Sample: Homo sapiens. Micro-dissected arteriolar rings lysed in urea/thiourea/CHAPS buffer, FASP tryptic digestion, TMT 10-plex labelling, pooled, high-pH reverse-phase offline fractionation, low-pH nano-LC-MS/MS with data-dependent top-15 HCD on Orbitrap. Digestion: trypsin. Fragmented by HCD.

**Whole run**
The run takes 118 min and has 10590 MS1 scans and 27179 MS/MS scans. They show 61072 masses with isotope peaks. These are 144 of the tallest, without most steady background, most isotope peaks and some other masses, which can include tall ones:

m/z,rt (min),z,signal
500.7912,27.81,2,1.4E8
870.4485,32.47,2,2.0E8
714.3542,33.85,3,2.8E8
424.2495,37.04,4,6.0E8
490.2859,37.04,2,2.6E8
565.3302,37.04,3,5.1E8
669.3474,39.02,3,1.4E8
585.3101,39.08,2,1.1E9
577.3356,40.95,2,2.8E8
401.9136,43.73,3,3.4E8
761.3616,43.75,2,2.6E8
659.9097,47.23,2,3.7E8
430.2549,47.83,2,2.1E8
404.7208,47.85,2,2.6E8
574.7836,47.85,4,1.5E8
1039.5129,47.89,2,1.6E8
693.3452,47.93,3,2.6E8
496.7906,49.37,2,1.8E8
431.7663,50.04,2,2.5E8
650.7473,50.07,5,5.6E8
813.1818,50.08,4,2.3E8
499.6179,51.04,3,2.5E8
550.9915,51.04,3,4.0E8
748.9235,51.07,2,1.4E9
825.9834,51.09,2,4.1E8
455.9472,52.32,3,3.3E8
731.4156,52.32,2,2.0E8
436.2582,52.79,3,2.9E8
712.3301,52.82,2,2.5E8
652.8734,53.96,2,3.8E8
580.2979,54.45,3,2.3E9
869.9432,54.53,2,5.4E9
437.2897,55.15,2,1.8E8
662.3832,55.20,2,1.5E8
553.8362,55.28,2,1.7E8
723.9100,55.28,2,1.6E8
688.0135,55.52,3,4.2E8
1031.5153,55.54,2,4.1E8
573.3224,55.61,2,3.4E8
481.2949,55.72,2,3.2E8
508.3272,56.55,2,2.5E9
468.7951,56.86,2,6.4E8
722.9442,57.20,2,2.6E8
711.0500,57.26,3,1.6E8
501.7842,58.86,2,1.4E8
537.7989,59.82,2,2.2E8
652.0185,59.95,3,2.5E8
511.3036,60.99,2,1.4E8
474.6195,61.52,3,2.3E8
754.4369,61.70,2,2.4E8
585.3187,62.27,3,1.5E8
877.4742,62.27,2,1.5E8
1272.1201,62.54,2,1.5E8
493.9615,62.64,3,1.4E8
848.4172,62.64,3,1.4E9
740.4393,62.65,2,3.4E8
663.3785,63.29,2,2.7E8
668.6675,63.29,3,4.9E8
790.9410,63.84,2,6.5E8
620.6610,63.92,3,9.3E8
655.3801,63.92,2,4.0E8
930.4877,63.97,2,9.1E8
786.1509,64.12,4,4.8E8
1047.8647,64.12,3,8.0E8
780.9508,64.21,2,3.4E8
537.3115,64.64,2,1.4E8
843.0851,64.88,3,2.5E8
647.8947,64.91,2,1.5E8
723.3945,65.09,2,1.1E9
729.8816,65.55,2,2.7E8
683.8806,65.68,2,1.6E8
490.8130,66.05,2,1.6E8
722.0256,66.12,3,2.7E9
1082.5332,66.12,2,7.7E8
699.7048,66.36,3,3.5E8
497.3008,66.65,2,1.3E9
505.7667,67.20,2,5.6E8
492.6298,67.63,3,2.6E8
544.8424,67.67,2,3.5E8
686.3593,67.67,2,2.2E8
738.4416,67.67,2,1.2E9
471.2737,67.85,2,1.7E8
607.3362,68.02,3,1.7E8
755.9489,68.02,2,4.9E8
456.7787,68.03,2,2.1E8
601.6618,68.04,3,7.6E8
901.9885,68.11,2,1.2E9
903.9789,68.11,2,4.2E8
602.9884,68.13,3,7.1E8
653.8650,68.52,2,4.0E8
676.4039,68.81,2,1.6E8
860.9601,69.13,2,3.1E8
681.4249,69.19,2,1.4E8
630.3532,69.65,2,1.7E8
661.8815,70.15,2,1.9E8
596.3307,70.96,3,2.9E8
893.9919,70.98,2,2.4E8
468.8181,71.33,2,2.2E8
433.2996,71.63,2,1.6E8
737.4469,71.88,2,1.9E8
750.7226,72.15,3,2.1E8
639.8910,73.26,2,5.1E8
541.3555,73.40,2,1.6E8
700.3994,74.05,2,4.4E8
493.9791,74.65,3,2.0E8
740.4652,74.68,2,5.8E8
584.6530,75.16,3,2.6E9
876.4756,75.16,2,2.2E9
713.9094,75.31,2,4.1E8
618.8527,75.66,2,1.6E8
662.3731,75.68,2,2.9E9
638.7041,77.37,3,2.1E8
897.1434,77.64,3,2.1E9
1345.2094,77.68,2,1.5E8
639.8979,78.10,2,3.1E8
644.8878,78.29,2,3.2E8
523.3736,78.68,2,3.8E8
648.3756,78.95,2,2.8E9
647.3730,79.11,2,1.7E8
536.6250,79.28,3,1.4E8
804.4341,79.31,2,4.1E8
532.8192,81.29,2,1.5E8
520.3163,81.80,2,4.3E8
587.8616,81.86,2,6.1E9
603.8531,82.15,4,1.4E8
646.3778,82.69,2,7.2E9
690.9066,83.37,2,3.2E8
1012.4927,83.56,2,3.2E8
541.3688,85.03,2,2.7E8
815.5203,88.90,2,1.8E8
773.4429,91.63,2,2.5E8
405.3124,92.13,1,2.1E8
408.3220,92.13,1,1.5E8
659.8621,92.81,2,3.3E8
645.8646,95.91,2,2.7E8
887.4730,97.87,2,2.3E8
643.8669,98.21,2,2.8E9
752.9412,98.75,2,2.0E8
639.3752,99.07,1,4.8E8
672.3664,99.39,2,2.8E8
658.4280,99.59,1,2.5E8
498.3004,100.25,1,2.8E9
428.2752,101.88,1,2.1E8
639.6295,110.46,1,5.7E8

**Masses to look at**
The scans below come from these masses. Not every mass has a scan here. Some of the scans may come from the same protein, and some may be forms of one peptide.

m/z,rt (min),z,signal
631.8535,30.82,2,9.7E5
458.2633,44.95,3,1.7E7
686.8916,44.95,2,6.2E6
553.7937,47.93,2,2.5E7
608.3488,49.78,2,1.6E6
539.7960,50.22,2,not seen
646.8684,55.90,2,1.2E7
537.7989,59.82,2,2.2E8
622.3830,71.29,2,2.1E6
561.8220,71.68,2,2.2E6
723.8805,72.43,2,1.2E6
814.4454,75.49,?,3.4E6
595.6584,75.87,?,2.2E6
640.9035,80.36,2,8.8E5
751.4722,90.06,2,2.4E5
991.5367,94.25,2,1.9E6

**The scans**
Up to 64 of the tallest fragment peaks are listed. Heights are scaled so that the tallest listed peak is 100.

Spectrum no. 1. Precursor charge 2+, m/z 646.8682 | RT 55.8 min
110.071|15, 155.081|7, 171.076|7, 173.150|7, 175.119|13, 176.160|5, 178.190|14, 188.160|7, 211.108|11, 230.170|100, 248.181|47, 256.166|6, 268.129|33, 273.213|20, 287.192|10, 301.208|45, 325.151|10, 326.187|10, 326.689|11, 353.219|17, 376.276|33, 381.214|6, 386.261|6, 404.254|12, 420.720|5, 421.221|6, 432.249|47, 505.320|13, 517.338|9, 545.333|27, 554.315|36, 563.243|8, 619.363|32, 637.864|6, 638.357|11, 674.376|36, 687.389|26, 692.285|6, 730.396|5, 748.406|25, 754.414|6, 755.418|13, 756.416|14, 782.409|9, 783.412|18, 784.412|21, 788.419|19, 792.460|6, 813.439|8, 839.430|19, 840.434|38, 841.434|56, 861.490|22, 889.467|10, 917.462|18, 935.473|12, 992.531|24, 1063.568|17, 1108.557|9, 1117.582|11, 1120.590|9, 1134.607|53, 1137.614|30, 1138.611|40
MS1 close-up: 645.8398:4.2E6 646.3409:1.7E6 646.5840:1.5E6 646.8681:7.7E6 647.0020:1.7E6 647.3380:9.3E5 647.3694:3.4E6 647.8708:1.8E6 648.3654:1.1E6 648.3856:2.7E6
Best candidate: (tmt)-AMLENEK(tmt), 99%
Peak labels: 230.170 tag ion; 273.213 a1; 301.208 b1; 376.276 y1; 404.254 a2; 432.249 b2; 505.320 y2; 517.338 a3; 545.333 b3; 619.363 y3; 637.864 precursor-H2O²⁺; 638.357 precursor-NH3²⁺; 674.376 b4; 730.396 y4-H2O; 748.406 y4; 788.419 b5; 861.490 y5; 889.467 a6; 917.462 b6; 992.531 y6

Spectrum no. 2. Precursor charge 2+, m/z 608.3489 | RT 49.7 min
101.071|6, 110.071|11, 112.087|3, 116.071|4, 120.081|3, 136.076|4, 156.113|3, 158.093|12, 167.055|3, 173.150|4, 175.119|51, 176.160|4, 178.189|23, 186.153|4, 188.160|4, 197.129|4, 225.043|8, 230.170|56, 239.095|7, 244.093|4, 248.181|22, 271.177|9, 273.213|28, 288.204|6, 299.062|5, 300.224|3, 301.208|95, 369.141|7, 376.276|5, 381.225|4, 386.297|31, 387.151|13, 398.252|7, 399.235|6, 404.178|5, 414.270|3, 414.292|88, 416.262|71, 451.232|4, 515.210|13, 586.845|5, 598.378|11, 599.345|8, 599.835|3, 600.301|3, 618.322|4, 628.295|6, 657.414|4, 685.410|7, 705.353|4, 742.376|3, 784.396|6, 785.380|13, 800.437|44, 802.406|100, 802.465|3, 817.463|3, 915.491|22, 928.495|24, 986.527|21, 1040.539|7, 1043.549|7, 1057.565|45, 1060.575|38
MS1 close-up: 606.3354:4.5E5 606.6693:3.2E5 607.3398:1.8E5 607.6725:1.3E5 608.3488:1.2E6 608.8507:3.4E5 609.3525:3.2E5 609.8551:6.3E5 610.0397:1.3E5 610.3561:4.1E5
Best candidate: (tmt)-AIPSSDQIR, 99%
Peak labels: 101.071 Imm-Q; 112.087 Imm-R-NH3; 158.093 y1-NH3; 175.119 y1; 230.170 tag ion; 244.093 internal DQ; 271.177 y2-NH3; 273.213 a1; 288.204 y2; 301.208 b1; 386.297 a2; 387.151 internal PSSD; 398.252 y3-H2O; 399.235 y3-NH3; 414.292 b2; 416.262 y3; 515.210 internal PSSDQ; 598.378 b4; 599.345 precursor-H2O²⁺; 599.835 precursor-NH3²⁺; 618.322 y5; 628.295 internal PSSDQI; 657.414 a5; 685.410 b5; 705.353 y6; 784.396 y7-H2O; 785.380 y7-NH3; 800.437 b6; 802.406 y7; 915.491 y8; 928.495 b7

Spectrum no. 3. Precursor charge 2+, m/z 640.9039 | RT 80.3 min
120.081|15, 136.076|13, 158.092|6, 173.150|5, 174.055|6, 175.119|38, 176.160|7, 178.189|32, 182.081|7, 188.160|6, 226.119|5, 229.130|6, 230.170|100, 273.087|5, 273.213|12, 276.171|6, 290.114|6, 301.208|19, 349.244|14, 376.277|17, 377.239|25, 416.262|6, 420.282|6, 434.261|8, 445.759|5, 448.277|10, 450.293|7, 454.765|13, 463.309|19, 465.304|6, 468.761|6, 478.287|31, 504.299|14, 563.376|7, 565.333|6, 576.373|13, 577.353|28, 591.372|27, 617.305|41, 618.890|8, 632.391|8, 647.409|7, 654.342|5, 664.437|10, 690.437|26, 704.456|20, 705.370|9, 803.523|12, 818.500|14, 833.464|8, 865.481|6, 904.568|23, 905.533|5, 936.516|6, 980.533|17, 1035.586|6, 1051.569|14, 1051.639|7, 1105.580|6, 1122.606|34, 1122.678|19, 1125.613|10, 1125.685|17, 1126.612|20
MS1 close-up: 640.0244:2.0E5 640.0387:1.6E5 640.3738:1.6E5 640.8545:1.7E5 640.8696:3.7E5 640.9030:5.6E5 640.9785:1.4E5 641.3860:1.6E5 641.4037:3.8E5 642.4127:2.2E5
Best candidate: (tmt)-FTIINSK(tmt), 99%
Peak labels: 120.081 Imm-F; 230.170 tag ion; 349.244 a1; 376.277 y1; 377.239 b1; 450.293 a2; 463.309 y2; 478.287 b2; 563.376 a3; 577.353 y3; 591.372 b3; 632.391 precursor-NH3²⁺; 690.437 y4; 704.456 b4; 803.523 y5; 818.500 b5; 904.568 y6; 905.533 b6

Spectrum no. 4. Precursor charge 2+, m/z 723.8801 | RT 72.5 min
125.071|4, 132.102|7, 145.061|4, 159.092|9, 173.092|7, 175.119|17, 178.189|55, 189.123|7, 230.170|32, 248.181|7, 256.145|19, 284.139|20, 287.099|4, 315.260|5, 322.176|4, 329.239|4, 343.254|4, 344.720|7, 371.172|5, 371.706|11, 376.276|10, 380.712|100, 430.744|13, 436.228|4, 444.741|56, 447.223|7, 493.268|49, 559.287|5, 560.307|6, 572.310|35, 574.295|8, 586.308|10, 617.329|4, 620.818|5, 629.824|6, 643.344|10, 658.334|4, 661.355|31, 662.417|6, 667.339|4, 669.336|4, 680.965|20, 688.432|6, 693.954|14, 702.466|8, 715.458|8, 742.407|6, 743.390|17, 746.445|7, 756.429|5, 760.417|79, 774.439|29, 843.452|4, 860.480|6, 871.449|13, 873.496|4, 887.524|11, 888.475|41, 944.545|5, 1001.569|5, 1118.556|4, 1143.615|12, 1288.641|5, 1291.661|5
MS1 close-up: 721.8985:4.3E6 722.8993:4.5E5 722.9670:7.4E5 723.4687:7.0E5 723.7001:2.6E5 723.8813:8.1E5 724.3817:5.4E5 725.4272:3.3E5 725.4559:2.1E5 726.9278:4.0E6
Best candidate: (tmt)-RTASDQPWSGL, 95%
Peak labels: 132.102 y1; 145.061 internal SG; 159.092 Imm-W; 173.092 internal TA; 189.123 y2; 230.170 tag ion; 256.145 internal PW-CO; 284.139 internal PW; 371.172 internal PWS; 371.706 b5-H2O²⁺; 380.712 b5²⁺; 436.228 b6-NH3²⁺; 444.741 b6²⁺; 493.268 b7²⁺; 559.287 y5; 586.308 b8²⁺; 620.818 b9-H2O²⁺; 629.824 b9²⁺; 658.334 b10²⁺; 669.336 y6-H2O; 742.407 b5-H2O; 743.390 b5-NH3; 760.417 b5; 860.480 a6; 871.449 b6-NH3; 888.475 b6

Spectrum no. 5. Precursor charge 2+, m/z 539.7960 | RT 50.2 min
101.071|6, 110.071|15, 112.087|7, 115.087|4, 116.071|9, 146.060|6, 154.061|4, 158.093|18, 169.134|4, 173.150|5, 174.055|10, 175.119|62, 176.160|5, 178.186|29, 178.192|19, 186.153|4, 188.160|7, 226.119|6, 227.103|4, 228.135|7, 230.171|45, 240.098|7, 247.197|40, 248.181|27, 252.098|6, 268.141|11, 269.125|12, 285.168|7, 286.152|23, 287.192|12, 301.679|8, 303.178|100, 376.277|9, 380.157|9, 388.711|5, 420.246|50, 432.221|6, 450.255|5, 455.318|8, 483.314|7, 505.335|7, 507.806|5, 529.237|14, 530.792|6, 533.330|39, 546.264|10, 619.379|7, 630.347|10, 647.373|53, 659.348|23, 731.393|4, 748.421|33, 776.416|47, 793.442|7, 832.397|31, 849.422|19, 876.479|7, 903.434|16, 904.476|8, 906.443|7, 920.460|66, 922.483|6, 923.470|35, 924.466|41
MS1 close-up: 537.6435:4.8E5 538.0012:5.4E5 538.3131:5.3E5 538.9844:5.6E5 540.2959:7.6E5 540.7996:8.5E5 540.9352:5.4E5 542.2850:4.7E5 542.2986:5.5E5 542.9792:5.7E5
Best candidate: (tmt)-W(kyn)IAGDQR, 65% / (tmt)-W(kyn)IADGQR, 10%
The peaks leave doubt about the order of one residue pair.
Peak labels (best match): 101.071 Imm-Q; 112.087 Imm-R-NH3; 158.093 y1-NH3; 175.119 y1; 230.171 tag ion; 285.168 y2-H2O; 286.152 y2-NH3; 303.178 y2; 420.246 b1; 505.335 a2; 529.237 y5-NH3; 530.792 precursor-H2O²⁺; 533.330 b2; 546.264 y5; 659.348 y6; 748.421 a5; 776.416 b5; 876.479 a6; 904.476 b6

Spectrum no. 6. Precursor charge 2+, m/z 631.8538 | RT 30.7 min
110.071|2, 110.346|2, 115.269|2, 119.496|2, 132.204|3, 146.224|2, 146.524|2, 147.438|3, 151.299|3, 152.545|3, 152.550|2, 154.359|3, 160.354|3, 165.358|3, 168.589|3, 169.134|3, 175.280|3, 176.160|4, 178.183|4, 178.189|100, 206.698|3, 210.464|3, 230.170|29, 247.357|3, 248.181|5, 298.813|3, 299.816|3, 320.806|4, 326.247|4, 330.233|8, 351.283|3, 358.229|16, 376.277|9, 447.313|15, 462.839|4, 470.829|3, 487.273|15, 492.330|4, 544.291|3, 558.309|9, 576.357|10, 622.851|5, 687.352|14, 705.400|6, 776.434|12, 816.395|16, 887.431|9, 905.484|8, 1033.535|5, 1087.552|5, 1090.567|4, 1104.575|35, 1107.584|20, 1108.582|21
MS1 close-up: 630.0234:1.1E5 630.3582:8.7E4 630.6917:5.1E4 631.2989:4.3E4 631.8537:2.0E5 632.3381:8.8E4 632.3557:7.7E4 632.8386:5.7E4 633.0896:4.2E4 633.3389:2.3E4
Best candidate: (tmt)-QEAEEAK(tmt), 99%
Peak labels: 230.170 tag ion; 330.233 a1; 358.229 b1; 376.277 y1; 447.313 y2; 487.273 b2; 558.309 b3; 576.357 y3; 622.851 precursor-H2O²⁺; 687.352 b4; 705.400 y4; 776.434 y5; 816.395 b5; 887.431 b6; 905.484 y6

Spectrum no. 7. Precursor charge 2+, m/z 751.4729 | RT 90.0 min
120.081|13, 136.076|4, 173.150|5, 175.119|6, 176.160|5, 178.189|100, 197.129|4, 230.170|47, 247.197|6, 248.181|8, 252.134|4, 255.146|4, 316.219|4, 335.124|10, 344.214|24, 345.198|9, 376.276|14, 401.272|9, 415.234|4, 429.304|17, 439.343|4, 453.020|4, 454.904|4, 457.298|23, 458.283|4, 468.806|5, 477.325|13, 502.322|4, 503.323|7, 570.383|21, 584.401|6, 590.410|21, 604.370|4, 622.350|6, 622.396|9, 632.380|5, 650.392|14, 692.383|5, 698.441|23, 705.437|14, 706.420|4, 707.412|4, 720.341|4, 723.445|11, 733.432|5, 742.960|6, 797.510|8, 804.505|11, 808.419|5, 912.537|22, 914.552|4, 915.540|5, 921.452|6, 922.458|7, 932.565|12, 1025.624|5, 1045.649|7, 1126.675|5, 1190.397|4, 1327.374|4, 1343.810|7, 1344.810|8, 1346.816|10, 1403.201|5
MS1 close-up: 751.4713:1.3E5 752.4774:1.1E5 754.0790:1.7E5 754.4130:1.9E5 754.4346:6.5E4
Best candidate: (tmt)-NLLQVDLTK(tmt), 99%
Peak labels: 230.170 tag ion; 316.219 a1; 344.214 b1; 376.276 y1; 429.304 a2; 457.298 b2; 477.325 y2; 570.383 b3; 590.410 y3; 698.441 b4; 705.437 y4; 742.960 precursor-NH3²⁺; 797.510 b5; 804.505 y5; 912.537 b6; 914.552 y6-H2O; 915.540 y6-NH3; 932.565 y6; 1025.624 b7; 1045.649 y7; 1126.675 b8

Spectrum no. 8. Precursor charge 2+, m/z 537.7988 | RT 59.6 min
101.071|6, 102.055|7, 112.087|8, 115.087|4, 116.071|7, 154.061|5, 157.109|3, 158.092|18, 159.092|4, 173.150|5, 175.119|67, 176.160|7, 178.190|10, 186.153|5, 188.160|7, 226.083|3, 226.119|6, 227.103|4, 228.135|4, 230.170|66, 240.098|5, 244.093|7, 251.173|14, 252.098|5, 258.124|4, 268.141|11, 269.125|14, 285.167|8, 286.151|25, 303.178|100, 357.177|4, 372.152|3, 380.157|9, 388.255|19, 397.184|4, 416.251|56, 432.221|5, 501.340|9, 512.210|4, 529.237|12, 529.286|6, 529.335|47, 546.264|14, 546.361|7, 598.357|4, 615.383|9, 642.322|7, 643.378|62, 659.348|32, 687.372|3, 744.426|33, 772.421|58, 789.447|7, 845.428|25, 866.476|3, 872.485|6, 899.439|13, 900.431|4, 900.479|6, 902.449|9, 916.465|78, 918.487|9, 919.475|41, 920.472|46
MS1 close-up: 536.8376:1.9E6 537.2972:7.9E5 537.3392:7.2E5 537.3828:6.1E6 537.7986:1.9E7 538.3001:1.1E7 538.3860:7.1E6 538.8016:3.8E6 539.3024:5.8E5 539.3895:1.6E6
Best candidate: (tmt)-WIAGDQR, 45% / (tmt)-WIADGQR, 10%
The peaks leave doubt about the order of one residue pair.
Peak labels (best match): 101.071 Imm-Q; 112.087 Imm-R-NH3; 157.109 y1-H2O; 158.092 y1-NH3; 159.092 Imm-W; 175.119 y1; 230.170 tag ion; 244.093 internal DQ; 285.167 y2-H2O; 286.151 y2-NH3; 303.178 y2; 357.177 internal IAGD; 372.152 internal AGDQ; 388.255 a1; 416.251 b1; 501.340 a2; 529.237 y5-NH3; 529.286 precursor-NH3²⁺; 529.335 b2; 546.264 y5; 642.322 y6-NH3; 659.348 y6; 744.426 a5; 772.421 b5; 872.485 a6; 900.479 b6

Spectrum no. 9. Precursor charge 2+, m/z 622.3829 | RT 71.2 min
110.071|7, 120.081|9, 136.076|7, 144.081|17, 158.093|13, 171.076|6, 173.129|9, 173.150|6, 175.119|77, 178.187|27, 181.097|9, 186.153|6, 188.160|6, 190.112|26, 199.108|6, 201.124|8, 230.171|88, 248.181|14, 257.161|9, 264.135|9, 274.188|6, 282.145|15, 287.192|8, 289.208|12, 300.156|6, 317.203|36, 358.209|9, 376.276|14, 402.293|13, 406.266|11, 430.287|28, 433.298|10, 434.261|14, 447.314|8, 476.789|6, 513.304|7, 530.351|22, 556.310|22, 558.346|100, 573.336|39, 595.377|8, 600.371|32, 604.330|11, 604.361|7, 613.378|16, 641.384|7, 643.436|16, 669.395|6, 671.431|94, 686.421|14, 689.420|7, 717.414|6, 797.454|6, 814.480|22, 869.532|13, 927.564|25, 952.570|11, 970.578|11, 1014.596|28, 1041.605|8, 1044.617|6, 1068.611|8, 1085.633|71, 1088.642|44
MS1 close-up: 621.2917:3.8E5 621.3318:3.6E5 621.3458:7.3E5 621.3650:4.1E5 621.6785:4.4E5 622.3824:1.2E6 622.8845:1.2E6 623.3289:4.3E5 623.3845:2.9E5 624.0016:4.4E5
Best candidate: (tmt)-SIQLPTTVR, 99%
Peak labels: 158.093 y1-NH3; 173.129 internal TV-CO; 175.119 y1; 181.097 internal PT-H2O; 199.108 internal PT; 201.124 internal TV; 230.171 tag ion; 257.161 y2-NH3; 274.188 y2; 282.145 internal PTT-H2O; 289.208 a1; 300.156 internal PTT; 317.203 b1; 358.209 y3-NH3; 402.293 a2; 430.287 b2; 530.351 a3; 556.310 y5-NH3; 558.346 b3; 573.336 y5; 613.378 precursor-H2O²⁺; 643.436 a4; 669.395 y6-NH3; 671.431 b4; 686.421 y6; 797.454 y7-NH3; 814.480 y7; 869.532 b6; 927.564 y8; 952.570 b7-H2O; 970.578 b7

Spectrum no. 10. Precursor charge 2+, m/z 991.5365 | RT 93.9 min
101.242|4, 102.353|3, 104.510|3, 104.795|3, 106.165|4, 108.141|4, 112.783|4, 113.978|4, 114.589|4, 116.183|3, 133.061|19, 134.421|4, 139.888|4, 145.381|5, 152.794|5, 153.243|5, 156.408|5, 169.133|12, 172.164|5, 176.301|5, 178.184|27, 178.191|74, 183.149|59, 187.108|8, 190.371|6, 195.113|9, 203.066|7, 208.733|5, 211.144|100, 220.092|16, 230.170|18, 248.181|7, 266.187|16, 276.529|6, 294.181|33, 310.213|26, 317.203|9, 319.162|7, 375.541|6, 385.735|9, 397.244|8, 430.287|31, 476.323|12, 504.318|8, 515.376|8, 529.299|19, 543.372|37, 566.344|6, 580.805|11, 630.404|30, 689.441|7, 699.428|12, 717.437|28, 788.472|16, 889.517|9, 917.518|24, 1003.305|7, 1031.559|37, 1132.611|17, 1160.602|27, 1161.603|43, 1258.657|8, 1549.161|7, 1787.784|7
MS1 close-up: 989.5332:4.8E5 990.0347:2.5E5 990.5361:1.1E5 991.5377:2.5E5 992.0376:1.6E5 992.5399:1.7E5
Best candidate: (tmt)-SLLSSAENEPPVPLVSN, 99%
Peak labels: 133.061 y1; 203.066 y2-NH3; 220.092 y2; 230.170 tag ion; 294.181 internal PPV; 310.213 internal VPL; 317.203 b1; 319.162 y3; 397.244 internal PLVS; 430.287 b2; 504.318 internal PPVPL; 515.376 a3; 529.299 y5; 543.372 b3; 630.404 b4; 689.441 a5; 699.428 b5-H2O; 717.437 b5; 788.472 b6; 889.517 a7; 917.518 b7; 1031.559 b8; 1132.611 a9; 1160.602 b9

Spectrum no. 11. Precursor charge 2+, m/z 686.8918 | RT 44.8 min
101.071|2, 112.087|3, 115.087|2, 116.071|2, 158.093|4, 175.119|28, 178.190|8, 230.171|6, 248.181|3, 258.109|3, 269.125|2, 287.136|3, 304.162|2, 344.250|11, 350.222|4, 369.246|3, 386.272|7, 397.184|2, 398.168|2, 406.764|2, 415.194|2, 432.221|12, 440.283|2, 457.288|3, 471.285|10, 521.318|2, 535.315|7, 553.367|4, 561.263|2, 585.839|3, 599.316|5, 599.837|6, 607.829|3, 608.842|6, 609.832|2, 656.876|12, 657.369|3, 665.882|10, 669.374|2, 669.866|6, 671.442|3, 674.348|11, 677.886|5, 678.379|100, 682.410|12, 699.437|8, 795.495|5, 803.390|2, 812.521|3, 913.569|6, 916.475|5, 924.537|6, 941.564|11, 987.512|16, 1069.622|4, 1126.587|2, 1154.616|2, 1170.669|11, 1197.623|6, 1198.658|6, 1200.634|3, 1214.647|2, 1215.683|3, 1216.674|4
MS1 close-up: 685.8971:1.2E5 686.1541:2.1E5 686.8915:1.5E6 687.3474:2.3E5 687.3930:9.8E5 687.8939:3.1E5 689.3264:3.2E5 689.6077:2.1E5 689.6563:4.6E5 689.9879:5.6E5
Best candidate: (tmt)-RALELEQER, 99%
Peak labels: 101.071 Imm-Q; 112.087 Imm-R-NH3; 158.093 y1-NH3; 175.119 y1; 230.171 tag ion; 258.109 internal EQ; 287.136 y2-NH3; 304.162 y2; 350.222 b4²⁺; 386.272 b1; 406.764 b5²⁺; 415.194 y3-NH3; 432.221 y3; 440.283 b2-NH3; 471.285 b6²⁺; 535.315 b7²⁺; 553.367 b3-NH3; 561.263 y4; 599.837 b8²⁺; 671.442 a4; 674.348 y5; 677.886 precursor-H2O²⁺; 678.379 precursor-NH3²⁺; 682.410 b4-NH3; 699.437 b4; 795.495 b5-NH3; 803.390 y6; 812.521 b5; 913.569 a6; 916.475 y7; 924.537 b6-NH3; 941.564 b6; 987.512 y8; 1069.622 b7; 1170.669 a8; 1198.658 b8

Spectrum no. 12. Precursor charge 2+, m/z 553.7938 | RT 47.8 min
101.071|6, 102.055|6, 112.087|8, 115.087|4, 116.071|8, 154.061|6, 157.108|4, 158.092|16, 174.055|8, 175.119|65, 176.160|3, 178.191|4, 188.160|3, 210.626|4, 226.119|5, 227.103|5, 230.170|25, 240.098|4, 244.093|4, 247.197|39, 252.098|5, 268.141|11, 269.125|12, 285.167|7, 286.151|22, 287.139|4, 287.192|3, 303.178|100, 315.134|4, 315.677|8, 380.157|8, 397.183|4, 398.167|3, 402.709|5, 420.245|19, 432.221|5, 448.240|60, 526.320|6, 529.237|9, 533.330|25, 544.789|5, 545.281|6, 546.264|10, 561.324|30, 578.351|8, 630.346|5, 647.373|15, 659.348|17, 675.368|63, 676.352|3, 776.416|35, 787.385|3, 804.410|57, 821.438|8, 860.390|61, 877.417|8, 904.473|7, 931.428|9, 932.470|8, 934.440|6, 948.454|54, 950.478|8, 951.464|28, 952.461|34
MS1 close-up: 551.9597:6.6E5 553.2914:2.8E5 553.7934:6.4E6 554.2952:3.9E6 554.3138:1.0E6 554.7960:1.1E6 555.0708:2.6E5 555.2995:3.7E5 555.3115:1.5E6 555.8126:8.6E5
Best candidate: (tmt)-W(diox)IAGDQR, 65% / (tmt)-W(diox)IADGQR, 5%
The peaks leave doubt about the order of one residue pair.
Peak labels (best match): 101.071 Imm-Q; 112.087 Imm-R-NH3; 157.108 y1-H2O; 158.092 y1-NH3; 175.119 y1; 230.170 tag ion; 244.093 internal DQ; 285.167 y2-H2O; 286.151 y2-NH3; 303.178 y2; 420.245 a1; 448.240 b1; 529.237 y5-NH3; 533.330 a2; 544.789 precursor-H2O²⁺; 545.281 precursor-NH3²⁺; 546.264 y5; 561.324 b2; 659.348 y6; 776.416 a5; 804.410 b5; 904.473 a6; 932.470 b6

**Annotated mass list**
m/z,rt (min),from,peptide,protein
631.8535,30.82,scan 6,(tmt)-QEAEEAK(tmt),MSN
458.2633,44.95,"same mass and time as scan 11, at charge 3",(tmt)-RALELEQER,MSN
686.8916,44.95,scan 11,(tmt)-RALELEQER,MSN
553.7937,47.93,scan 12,(tmt)-W(diox)IAGDQR (uncertain),-
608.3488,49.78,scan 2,(tmt)-AIPSSDQIR,LMAN1
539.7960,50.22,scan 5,(tmt)-W(kyn)IAGDQR (uncertain),-
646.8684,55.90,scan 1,(tmt)-AMLENEK(tmt),MSN
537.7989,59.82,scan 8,(tmt)-WIAGDQR (only a guess),-
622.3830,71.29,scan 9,(tmt)-SIQLPTTVR,ANPEP
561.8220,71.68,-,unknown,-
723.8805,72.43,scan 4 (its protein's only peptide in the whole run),(tmt)-RTASDQPWSGL,SPTBN1 (or a close relative) (rests on one peptide)
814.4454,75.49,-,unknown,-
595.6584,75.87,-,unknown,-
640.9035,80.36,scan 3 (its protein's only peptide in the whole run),(tmt)-FTIINSK(tmt),EMB (rests on one peptide)
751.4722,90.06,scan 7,(tmt)-NLLQVDLTK(tmt),PRKACA (or a close relative)
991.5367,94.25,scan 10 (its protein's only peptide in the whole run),(tmt)-SLLSSAENEPPVPLVSN,CA3 (rests on one peptide)

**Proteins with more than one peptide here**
- Scans 1, 6 and 11: 3 peptides of Moesin (MSN, P26038). These scans cover residues 321-327, 371-379 and 394-400 of its 577 residues.